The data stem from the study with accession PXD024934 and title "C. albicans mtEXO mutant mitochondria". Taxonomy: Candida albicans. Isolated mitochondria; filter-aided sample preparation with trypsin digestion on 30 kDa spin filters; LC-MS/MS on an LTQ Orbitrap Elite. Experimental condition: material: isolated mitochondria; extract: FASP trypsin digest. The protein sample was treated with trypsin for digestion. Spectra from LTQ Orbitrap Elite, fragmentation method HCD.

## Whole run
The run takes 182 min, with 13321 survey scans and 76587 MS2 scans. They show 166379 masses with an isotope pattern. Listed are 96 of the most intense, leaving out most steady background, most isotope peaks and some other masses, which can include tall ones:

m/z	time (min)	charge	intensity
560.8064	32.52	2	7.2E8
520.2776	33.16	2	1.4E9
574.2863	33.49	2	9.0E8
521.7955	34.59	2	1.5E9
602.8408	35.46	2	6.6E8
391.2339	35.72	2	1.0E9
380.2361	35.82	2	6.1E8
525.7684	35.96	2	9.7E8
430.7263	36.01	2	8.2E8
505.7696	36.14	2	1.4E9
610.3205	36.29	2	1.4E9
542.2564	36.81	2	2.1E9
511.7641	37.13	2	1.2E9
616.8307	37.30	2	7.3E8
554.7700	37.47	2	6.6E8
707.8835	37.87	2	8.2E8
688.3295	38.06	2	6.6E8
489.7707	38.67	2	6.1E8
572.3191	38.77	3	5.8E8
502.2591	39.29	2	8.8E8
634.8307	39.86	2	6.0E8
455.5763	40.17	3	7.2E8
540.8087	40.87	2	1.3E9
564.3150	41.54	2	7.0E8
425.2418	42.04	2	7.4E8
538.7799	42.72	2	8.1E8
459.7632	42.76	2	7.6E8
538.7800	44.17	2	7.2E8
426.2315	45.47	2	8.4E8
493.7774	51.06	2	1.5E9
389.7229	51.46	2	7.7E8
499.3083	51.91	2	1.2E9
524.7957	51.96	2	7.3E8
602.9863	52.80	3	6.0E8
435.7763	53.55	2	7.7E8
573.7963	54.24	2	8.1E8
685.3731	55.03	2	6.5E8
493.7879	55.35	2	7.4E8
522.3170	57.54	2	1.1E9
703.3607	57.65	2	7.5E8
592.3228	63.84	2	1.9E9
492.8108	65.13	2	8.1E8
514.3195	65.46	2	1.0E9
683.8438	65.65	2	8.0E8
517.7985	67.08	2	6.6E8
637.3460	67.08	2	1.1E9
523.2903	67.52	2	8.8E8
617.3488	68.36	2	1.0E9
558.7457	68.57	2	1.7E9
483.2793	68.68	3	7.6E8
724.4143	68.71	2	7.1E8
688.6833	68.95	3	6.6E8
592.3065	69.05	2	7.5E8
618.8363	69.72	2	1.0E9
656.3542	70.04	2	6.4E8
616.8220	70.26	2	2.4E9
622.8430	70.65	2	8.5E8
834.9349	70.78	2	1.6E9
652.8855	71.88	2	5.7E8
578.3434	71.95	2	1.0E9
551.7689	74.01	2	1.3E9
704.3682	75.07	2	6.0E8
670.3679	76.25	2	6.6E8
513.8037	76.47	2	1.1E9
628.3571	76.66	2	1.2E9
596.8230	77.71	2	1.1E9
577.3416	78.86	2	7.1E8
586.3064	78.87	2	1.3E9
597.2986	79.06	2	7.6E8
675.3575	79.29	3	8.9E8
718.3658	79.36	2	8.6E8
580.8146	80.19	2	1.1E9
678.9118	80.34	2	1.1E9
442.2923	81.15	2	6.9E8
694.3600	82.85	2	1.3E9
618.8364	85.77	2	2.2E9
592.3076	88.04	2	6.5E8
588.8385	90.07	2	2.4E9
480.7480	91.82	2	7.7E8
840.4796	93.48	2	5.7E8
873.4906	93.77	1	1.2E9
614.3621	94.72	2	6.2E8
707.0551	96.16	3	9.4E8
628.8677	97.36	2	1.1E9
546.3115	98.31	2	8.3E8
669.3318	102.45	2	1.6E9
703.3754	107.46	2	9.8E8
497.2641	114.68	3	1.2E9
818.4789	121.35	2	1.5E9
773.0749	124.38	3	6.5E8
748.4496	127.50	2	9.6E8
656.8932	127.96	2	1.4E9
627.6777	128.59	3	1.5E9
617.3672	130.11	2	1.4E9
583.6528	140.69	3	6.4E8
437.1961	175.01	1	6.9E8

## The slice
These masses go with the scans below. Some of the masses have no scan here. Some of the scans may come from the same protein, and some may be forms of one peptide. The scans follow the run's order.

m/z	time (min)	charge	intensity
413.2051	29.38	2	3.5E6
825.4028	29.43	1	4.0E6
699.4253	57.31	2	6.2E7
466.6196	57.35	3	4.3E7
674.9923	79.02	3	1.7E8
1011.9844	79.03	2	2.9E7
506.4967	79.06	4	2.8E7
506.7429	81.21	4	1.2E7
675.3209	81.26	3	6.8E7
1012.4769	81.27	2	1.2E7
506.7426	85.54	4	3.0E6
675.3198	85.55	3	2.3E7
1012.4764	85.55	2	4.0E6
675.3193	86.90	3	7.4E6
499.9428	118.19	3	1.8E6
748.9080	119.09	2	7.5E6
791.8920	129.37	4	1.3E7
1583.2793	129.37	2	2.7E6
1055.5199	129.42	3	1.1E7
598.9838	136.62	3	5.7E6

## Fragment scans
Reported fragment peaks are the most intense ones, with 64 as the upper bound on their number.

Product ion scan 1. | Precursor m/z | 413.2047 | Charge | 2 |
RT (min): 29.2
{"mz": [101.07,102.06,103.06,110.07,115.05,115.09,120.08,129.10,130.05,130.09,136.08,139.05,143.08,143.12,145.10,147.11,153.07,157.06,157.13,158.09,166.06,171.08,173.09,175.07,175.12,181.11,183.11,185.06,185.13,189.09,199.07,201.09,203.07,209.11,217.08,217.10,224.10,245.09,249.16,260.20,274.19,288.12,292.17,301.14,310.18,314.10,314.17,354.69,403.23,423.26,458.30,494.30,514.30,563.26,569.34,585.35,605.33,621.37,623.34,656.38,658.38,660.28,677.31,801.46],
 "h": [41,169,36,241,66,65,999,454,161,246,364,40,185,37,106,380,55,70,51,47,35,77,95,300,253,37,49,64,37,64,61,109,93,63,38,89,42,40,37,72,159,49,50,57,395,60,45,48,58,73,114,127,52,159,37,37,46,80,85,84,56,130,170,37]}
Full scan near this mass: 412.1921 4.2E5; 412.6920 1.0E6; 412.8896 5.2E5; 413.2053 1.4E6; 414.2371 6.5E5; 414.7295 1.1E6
Peak assignments:
- 147.11: y1 +K
- 310.18: y2 +Y
- 423.26: y3 +I
- 494.30: y4 +A
- 623.34: y5 +E
- 203.07: b2 +DS
- 129.10: y1-H2O
- 130.09: y1-NH3
- 292.17: y2-H2O
- 605.33: y5-H2O
- 185.06: b2-H2O
- 314.10: b3-H2O
- 175.07: a2
- 288.12: int. SEA
- 314.17: int. EAI
- 102.06: immonium E
- 136.08: immonium Y
Proposed sequence: DSEAIYK - 0.99
From: NADH-ubiquinone oxidoreductase 78 kDa subunit, mitochondrial (CAALFM_CR10140WA, A0A1D8PU51)

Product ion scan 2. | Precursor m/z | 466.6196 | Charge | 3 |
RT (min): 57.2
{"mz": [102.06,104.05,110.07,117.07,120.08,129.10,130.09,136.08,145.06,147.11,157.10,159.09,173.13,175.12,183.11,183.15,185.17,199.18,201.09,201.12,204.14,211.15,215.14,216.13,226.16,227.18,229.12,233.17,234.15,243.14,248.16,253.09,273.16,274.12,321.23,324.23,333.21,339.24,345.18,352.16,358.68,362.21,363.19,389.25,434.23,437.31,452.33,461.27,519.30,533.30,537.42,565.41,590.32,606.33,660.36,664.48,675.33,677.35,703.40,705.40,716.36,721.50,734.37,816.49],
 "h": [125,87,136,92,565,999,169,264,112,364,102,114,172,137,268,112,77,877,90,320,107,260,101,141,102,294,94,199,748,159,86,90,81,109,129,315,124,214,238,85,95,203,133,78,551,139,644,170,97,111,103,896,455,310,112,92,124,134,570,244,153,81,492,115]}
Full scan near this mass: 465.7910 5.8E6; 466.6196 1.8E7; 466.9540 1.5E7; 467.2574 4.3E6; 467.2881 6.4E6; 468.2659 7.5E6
Peak assignments:
- 147.11: y1 +K
- 234.15: y2 +S
- 363.19: y3 +E
- 434.23: y4 +A
- 533.30: y5 +V
- 590.32: y6 +G
- 677.35: y7 +S
- 734.37: y8 +G
- 226.16: b2 +KP
- 339.24: b3 +L
- 452.33: b4 +I
- 565.41: b5 +I
- 664.48: b6 +V
- 721.50: b7 +G
- 129.10: y1-H2O
- 130.09: y1-NH3
- 216.13: y2-H2O
- 345.18: y3-H2O
- 716.36: y8-H2O
- 358.68: y8-H2O^2
- 321.23: b3-H2O
- 324.23: b6-NH3^2
- 537.42: a5
- 117.07: int. GS-CO
- 145.06: int. GS
- 157.10: int. VG
- 183.15: int. PL-CO
- 201.09: int. AE
- 211.15: int. PL
- 437.31: int. PLII
- 102.06: immonium E
Proposed sequence: KPLIIVGSGVAESK - 0.99
From: NADH-ubiquinone oxidoreductase 78 kDa subunit, mitochondrial (CAALFM_CR10140WA, A0A1D8PU51)
Probably mixed in: IIIEVNTK/2 at m/z 465.29, with b2 227.18, y2 248.16, y3 362.21, y4 461.27, y6 703.40, y7 816.49

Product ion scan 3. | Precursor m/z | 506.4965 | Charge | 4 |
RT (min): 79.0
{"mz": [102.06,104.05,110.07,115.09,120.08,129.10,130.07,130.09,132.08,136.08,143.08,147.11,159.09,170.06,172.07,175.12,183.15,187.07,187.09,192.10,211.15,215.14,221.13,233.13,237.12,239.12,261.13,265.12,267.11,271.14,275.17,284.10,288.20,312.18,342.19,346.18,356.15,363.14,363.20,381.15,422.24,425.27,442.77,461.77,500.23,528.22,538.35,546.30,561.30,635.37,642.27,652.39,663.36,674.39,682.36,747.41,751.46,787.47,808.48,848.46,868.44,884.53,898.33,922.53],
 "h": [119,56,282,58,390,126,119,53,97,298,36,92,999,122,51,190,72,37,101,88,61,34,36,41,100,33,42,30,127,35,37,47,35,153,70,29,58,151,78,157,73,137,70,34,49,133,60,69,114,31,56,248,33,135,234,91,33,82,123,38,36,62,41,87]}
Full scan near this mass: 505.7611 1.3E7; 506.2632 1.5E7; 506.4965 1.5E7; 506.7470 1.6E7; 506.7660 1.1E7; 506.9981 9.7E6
Peak assignments:
- 175.12: y1 +R
- 312.18: y2 +H
- 425.27: y3 +L
- 538.35: y4 +L
- 652.39: y5 +N
- 751.46: y6 +V
- 808.48: y7 +G
- 922.53: y8 +N
- 461.77: y8^2
- 267.11: b2 +HE
- 381.15: b3 +N
- 528.22: b4 +F
- 642.27: b5 +N
- 635.37: y5-NH3
- 546.30: y9-NH3^2
- 363.14: b3-H2O
- 356.15: b6-H2O^2
- 898.33: b8-NH3
- 239.12: a2
- 500.23: a4
- 172.07: int. NG
- 187.07: int. GE
- 271.14: int. NGV
- 102.06: immonium E
- 110.07: immonium H
- 120.08: immonium F
- 159.09: immonium W
Proposed sequence: HENFNSGEWNGVNLLHR - 0.99
From: NADH-ubiquinone oxidoreductase 78 kDa subunit, mitochondrial (CAALFM_CR10140WA, A0A1D8PU51)

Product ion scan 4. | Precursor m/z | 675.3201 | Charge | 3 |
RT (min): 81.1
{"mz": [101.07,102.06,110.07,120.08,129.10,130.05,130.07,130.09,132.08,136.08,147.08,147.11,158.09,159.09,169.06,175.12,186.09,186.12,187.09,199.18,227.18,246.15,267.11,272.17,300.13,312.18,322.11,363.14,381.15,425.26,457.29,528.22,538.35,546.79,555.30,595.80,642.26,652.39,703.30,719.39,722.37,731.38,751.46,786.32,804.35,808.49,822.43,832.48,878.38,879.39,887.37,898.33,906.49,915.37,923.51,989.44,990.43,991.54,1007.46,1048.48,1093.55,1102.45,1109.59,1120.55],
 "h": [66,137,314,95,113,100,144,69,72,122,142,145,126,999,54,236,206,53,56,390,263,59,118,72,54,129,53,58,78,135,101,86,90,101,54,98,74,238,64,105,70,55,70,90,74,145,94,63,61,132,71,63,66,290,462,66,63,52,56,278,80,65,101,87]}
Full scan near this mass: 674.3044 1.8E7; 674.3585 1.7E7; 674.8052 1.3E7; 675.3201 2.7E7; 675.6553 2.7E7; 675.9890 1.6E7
Relative to scan 3, this peptide measures about 0.98 Da heavier. Recurring here: that scan's b5, y1, y2, y3, y4, y5, y6 and y7. Shifted by that mass: scan 3's y8 to 923.51.
Peak assignments:
- 175.12: y1 +R
- 312.18: y2 +H
- 425.26: y3 +L
- 538.35: y4 +L
- 652.39: y5 +N
- 751.46: y6 +V
- 808.49: y7 +G
- 923.51: y8 +N[Deamidated]
- 1109.59: y9 +W
- 555.30: y9^2
- 267.11: b2 +HE
- 381.15: b3 +N
- 528.22: b4 +F
- 642.26: b5 +N
- 786.32: b7 +SG
- 915.37: b8 +E
- 158.09: y1-NH3
- 906.49: y8-NH3
- 546.79: y9-NH3^2
- 363.14: b3-H2O
- 898.33: b8-NH3
- 887.37: a8
- 199.18: int. LL-CO
- 227.18: int. LL
- 102.06: immonium E
- 110.07: immonium H
- 120.08: immonium F
- 159.09: immonium W
Proposed sequence: HENFNSGEWN[Deamidated]GVNLLHR - 0.90
From: NADH-ubiquinone oxidoreductase 78 kDa subunit, mitochondrial (CAALFM_CR10140WA, A0A1D8PU51)

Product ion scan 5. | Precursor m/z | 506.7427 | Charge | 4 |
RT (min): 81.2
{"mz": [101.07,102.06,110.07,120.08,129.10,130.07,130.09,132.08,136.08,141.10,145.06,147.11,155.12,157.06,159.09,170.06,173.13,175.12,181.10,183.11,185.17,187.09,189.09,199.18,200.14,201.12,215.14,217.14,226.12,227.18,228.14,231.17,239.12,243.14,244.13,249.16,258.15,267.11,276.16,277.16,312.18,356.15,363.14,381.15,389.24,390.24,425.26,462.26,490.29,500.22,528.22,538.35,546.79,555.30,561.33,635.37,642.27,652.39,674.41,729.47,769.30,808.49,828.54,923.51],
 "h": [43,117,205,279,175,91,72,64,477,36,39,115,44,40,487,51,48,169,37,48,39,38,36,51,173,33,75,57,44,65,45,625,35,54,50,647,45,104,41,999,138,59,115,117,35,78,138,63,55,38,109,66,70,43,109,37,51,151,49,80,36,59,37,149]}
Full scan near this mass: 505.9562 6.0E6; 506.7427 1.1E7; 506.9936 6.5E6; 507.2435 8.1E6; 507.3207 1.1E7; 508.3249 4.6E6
The same neutral mass as scan 4, in a different charge state and at about the same time. The peaks in common include scan 4's y1, y2, y3, y4, y5, y7, y8 and y9^2.
Peak assignments:
- 175.12: y1 +R
- 312.18: y2 +H
- 425.26: y3 +L
- 538.35: y4 +L
- 652.39: y5 +N
- 808.49: y7 +GV
- 923.51: y8 +N[Deamidated]
- 462.26: y8^2
- 555.30: y9^2 +W
- 267.11: b2 +HE
- 381.15: b3 +N
- 528.22: b4 +F
- 642.27: b5 +N
- 635.37: y5-NH3
- 546.79: y9-NH3^2
- 363.14: b3-H2O
- 356.15: b6-H2O^2
- 769.30: b7-NH3
- 239.12: a2
- 500.22: a4
- 102.06: immonium E
- 110.07: immonium H
- 120.08: immonium F
- 159.09: immonium W
Proposed sequence: HENFNSGEWN[Deamidated]GVNLLHR - 0.90
From: NADH-ubiquinone oxidoreductase 78 kDa subunit, mitochondrial (CAALFM_CR10140WA, A0A1D8PU51)

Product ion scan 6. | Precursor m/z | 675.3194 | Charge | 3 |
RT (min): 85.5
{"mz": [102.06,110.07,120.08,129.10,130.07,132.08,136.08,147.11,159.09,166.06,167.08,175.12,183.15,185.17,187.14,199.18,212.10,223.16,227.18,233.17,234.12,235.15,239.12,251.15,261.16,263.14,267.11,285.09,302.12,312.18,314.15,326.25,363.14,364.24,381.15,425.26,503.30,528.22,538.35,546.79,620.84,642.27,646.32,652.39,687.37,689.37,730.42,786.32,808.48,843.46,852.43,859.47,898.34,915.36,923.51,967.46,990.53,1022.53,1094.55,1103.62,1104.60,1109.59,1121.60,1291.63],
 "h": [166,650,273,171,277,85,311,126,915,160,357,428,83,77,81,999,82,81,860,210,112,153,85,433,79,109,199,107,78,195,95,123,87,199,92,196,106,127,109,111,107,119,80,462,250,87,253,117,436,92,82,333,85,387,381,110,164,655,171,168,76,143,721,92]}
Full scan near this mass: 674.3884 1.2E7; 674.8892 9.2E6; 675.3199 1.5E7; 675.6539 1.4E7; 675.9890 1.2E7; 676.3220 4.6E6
Same precursor as scan 4, but 4 min later. Recurring here: scan 4's y1, y2, y3, y4, y5, y7, y8 and y9.
Peak assignments:
- 175.12: y1 +R
- 312.18: y2 +H
- 425.26: y3 +L
- 538.35: y4 +L
- 652.39: y5 +N
- 808.48: y7 +GV
- 923.51: y8 +N[Deamidated]
- 1109.59: y9 +W
- 267.11: b2 +HE
- 381.15: b3 +N
- 528.22: b4 +F
- 642.27: b5 +N
- 786.32: b7 +SG
- 915.36: b8 +E
- 546.79: y9-NH3^2
- 363.14: b3-H2O
- 898.34: b8-NH3
- 239.12: a2
- 364.24: int. LLH
- 102.06: immonium E
- 110.07: immonium H
- 120.08: immonium F
- 159.09: immonium W
Proposed sequence: HENFNSGEWN[Deamidated]GVNLLHR - 0.99
From: NADH-ubiquinone oxidoreductase 78 kDa subunit, mitochondrial (CAALFM_CR10140WA, A0A1D8PU51)

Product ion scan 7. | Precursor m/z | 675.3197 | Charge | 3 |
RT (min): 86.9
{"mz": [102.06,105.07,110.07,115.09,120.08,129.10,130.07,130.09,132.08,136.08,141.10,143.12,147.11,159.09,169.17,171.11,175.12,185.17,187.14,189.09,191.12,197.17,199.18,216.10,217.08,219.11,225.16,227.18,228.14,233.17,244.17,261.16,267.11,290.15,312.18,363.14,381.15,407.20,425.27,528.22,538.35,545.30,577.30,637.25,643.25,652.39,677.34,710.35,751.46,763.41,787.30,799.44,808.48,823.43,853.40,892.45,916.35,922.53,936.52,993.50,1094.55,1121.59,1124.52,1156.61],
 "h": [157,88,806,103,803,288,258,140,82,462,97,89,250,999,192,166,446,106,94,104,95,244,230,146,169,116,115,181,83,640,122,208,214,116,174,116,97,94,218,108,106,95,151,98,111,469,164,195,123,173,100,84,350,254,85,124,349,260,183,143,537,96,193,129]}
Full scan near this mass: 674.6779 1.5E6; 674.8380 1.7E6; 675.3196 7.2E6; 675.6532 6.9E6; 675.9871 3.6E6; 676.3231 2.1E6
The same precursor as scan 6. A modification may sit on another residue here, which would move the fragments between the two sites. Recurring here: scan 6's b3, b4, y1, y2, y3, y4, y5 and y7.
Peak assignments:
- 175.12: y1 +R
- 312.18: y2 +H
- 425.27: y3 +L
- 538.35: y4 +L
- 652.39: y5 +N
- 751.46: y6 +V
- 808.48: y7 +G
- 922.53: y8 +N
- 267.11: b2 +HE
- 381.15: b3 +N
- 528.22: b4 +F
- 643.25: b5 +N[Deamidated]
- 787.30: b7 +SG
- 916.35: b8 +E
- 637.25: b11^2 +WNG
- 261.16: y4-NH3^2
- 363.14: b3-H2O
- 199.18: int. LL-CO
- 227.18: int. LL
- 228.14: int. NL
- 102.06: immonium E
- 110.07: immonium H
- 120.08: immonium F
- 159.09: immonium W
Proposed sequence: HENFN[Deamidated]SGEWNGVNLLHR - 0.98
From: NADH-ubiquinone oxidoreductase 78 kDa subunit, mitochondrial (CAALFM_CR10140WA, A0A1D8PU51)

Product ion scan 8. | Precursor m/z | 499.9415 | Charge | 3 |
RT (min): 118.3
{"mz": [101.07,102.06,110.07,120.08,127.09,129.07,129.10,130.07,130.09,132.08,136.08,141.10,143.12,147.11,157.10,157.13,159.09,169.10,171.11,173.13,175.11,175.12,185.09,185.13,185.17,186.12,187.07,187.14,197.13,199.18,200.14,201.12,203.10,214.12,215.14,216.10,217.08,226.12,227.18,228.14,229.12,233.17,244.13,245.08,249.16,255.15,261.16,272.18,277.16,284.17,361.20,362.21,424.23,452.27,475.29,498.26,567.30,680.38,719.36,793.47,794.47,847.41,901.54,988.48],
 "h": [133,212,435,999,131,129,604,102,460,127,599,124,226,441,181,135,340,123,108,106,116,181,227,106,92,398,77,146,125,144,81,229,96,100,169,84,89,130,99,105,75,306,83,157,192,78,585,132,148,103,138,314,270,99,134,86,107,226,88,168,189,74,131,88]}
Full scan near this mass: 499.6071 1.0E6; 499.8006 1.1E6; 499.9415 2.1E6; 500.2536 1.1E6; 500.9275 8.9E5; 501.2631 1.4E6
Peak assignments:
- 147.11: y1 +K
- 362.21: y3 +TN
- 475.29: y4 +I
- 719.36: y6 +DE
- 847.41: y8 +GA
- 261.16: b2 +FI
- 424.23: b3 +Y
- 129.10: y1-H2O
- 130.09: y1-NH3
- 244.13: y2-NH3
- 233.17: a2
- 102.06: immonium E
- 120.08: immonium F
- 136.08: immonium Y
Proposed sequence: FIYLLGADEITNK isolated at M+1 - 0.99
From: NADH-ubiquinone oxidoreductase 78 kDa subunit, mitochondrial (CAALFM_CR10140WA, A0A1D8PU51)

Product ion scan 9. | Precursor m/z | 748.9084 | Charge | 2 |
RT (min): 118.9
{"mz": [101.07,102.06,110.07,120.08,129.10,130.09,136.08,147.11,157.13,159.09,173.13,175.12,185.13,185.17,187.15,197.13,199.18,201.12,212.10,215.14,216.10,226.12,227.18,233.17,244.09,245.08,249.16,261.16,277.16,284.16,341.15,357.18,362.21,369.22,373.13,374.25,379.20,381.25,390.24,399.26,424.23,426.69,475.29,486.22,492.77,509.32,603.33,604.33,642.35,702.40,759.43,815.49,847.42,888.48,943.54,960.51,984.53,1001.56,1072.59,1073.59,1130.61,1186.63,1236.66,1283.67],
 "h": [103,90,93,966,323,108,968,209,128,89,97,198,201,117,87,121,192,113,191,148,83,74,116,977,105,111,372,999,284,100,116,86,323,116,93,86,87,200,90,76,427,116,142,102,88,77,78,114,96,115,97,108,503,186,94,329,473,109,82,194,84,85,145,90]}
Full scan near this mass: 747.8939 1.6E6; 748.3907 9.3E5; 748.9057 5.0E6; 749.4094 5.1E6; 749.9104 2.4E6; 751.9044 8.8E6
Peak assignments:
- 147.11: y1 +K
- 362.21: y3 +TN
- 475.29: y4 +I
- 604.33: y5 +E
- 847.42: y8 +GAD
- 960.51: y9 +L
- 1073.59: y10 +L
- 261.16: b2 +FI
- 424.23: b3 +Y
- 1236.66: b11
- 129.10: y1-H2O
- 130.09: y1-NH3
- 233.17: a2
- 187.15: int. IT-CO
- 197.13: int. IT-H2O
- 199.18: int. LL-CO
- 215.14: int. IT
- 216.10: int. TN
- 227.18: int. LL
- 244.09: int. GAD
- 245.08: int. DE
- 249.16: int. IY-CO
- 277.16: int. IY
- 357.18: int. LGAD
- 390.24: int. IYL
- 102.06: immonium E
- 120.08: immonium F
- 136.08: immonium Y
Proposed sequence: FIYLLGADEITNK - 0.99
From: NADH-ubiquinone oxidoreductase 78 kDa subunit, mitochondrial (CAALFM_CR10140WA, A0A1D8PU51)
Probably mixed in: LVPNEQIVELWR/2 at m/z 748.42, with y1 175.12, y5 702.40, y7 943.54, y8 1072.59, y9 1186.63

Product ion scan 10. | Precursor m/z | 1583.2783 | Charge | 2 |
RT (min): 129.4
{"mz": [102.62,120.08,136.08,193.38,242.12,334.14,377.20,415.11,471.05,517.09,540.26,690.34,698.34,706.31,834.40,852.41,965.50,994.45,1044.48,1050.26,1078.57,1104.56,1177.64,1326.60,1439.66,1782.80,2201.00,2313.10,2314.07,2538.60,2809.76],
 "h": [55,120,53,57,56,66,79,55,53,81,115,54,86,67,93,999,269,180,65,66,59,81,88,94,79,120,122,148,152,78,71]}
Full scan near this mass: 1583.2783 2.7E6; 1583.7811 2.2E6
Peak assignments:
- 377.20: y3 +TEK
- 540.26: y4 +Y
- 698.34: y6 +SA
- 852.41: y8 +PG
- 965.50: y9 +L
- 1078.57: y10 +I
- 1177.64: y11 +V
- 334.14: b3 +DAF
- 1326.60: b12
- 1439.66: b13 +L
- 994.45: b19^2
- 2313.10: b22 +VIL
- 834.40: y8-H2O
- 242.12: int. PGS
- 120.08: immonium F
- 136.08: immonium Y
Proposed sequence: DAFVVYQGHHGDLGASFADVILPGSAYTEK isolated at M+1 - 0.90
From: NADH-ubiquinone oxidoreductase 78 kDa subunit, mitochondrial (CAALFM_CR10140WA, A0A1D8PU51)

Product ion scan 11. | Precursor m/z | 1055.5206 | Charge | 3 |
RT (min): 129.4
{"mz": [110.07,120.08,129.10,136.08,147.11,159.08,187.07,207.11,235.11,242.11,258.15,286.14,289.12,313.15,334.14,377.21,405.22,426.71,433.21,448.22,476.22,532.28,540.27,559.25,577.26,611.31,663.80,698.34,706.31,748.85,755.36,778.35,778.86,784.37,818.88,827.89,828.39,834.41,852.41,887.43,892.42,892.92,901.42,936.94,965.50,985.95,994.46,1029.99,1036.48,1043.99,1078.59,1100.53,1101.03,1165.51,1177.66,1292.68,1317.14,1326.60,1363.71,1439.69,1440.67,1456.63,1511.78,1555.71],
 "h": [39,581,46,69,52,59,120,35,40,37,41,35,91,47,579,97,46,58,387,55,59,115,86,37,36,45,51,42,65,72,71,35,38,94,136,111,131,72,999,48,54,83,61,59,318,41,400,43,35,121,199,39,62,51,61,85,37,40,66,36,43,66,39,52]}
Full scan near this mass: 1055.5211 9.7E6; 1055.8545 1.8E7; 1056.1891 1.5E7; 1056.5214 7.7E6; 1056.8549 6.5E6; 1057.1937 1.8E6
Peak assignments:
- 147.11: y1 +K
- 377.21: y3 +TE
- 540.27: y4 +Y
- 611.31: y5 +A
- 698.34: y6 +S
- 755.36: y7 +G
- 852.41: y8 +P
- 426.71: y8^2
- 965.50: y9 +L
- 1078.59: y10 +I
- 1177.66: y11 +V
- 1292.68: y12 +D
- 1363.71: y13 +A
- 1317.14: y25^2
- 187.07: b2 +DA
- 334.14: b3 +F
- 433.21: b4 +V
- 532.28: b5 +V
- 1326.60: b12
- 663.80: b12^2
- 1439.69: b13 +L
- 748.85: b14^2 +G
- 784.37: b15^2 +A
- 827.89: b16^2 +S
- 901.42: b17^2 +F
- 936.94: b18^2 +A
- 994.46: b19^2 +D
- 1043.99: b20^2 +V
- 1100.53: b21^2 +I
- 129.10: y1-H2O
- 258.15: y2-H2O
- 834.41: y8-H2O
- 818.88: b16-H2O^2
- 892.42: b17-H2O^2
- 892.92: b17-NH3^2
- 985.95: b19-NH3^2
- 159.08: a2
- 405.22: a4
- 207.11: int. SF-CO
- 235.11: int. SF
- 242.11: int. PGS
- 286.14: int. GDL
- 313.15: int. PGSA
- 448.22: int. VYQG
- 476.22: int. PGSAY
- 577.26: int. PGSAYT
- 110.07: immonium H
- 120.08: immonium F
- 136.08: immonium Y
- 828.39: b16^2 isotope
- 1101.03: b21^2 isotope
Proposed sequence: DAFVVYQGHHGDLGASFADVILPGSAYTEK - 0.99
From: NADH-ubiquinone oxidoreductase 78 kDa subunit, mitochondrial (CAALFM_CR10140WA, A0A1D8PU51)

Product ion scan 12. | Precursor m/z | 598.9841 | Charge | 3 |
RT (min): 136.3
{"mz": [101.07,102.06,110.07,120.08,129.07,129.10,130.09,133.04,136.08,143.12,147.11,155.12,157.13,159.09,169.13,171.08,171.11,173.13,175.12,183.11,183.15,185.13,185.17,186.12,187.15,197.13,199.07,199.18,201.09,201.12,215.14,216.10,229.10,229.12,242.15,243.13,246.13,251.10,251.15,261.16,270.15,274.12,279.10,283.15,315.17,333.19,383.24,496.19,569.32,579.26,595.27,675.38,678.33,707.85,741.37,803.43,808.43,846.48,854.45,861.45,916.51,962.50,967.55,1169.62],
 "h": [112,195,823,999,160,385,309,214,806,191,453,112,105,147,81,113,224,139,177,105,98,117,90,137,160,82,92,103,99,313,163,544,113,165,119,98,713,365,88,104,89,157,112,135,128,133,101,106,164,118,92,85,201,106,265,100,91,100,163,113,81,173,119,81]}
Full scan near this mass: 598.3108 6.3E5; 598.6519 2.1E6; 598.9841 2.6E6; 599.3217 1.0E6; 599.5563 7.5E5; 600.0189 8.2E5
Peak assignments:
- 147.11: y1 +K
- 579.26: y5
- 678.33: y6 +V
- 171.11: b2 +VA
- 242.15: b3 +A
- 129.10: y1-H2O
- 130.09: y1-NH3
- 159.09: y3-H2O^2
- 143.12: a2
- 102.06: immonium E
- 120.08: immonium F
Proposed sequence: VAALDLGFNTLVEDSTK isolated at M+2 - 0.40; alternatively VAALDLGFN[Deamidated]TLVEDSTK isolated at M+1 - 0.30
Either deamidation, or the instrument picked a heavier isotope.
From: NADH-ubiquinone oxidoreductase 78 kDa subunit, mitochondrial (CAALFM_CR10140WA, A0A1D8PU51), if the peptide is right

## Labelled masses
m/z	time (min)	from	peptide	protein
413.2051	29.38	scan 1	DSEAIYK	CAALFM_CR10140WA
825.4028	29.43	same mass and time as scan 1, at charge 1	DSEAIYK	CAALFM_CR10140WA
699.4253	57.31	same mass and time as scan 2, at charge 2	KPLIIVGSGVAESK	CAALFM_CR10140WA
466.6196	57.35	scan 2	KPLIIVGSGVAESK	CAALFM_CR10140WA
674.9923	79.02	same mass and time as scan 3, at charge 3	HENFNSGEWNGVNLLHR	CAALFM_CR10140WA
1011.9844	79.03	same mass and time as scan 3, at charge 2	HENFNSGEWNGVNLLHR	CAALFM_CR10140WA
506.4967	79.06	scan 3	HENFNSGEWNGVNLLHR	CAALFM_CR10140WA
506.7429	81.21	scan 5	HENFNSGEWN[Deamidated]GVNLLHR	CAALFM_CR10140WA
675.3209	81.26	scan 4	HENFNSGEWN[Deamidated]GVNLLHR	CAALFM_CR10140WA
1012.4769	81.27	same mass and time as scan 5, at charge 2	HENFNSGEWN[Deamidated]GVNLLHR	CAALFM_CR10140WA
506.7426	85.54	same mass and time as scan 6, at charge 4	HENFNSGEWN[Deamidated]GVNLLHR	CAALFM_CR10140WA
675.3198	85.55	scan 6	HENFNSGEWN[Deamidated]GVNLLHR	CAALFM_CR10140WA
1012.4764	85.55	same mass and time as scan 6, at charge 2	HENFNSGEWN[Deamidated]GVNLLHR	CAALFM_CR10140WA
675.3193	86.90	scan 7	HENFN[Deamidated]SGEWNGVNLLHR	CAALFM_CR10140WA
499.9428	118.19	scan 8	FIYLLGADEITNK isolated at M+1	CAALFM_CR10140WA
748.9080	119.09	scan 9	FIYLLGADEITNK	CAALFM_CR10140WA
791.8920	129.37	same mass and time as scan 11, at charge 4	DAFVVYQGHHGDLGASFADVILPGSAYTEK	CAALFM_CR10140WA
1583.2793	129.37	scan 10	DAFVVYQGHHGDLGASFADVILPGSAYTEK isolated at M+1	CAALFM_CR10140WA
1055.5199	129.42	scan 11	DAFVVYQGHHGDLGASFADVILPGSAYTEK	CAALFM_CR10140WA
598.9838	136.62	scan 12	VAALDLGFNTLVEDSTK isolated at M+2 (only a guess)	CAALFM_CR10140WA, if the peptide is right

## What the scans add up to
- Scans 1, 2, 3, 4, 5, 6, 7, 8, 9, 10 and 11: 5 peptides of NADH-ubiquinone oxidoreductase 78 kDa subunit, mitochondrial (CAALFM_CR10140WA, A0A1D8PU51). These scans cover residues 466-486, 495-511, 535-547 and 552-581 of its 720 residues. Scan 12 may belong here too.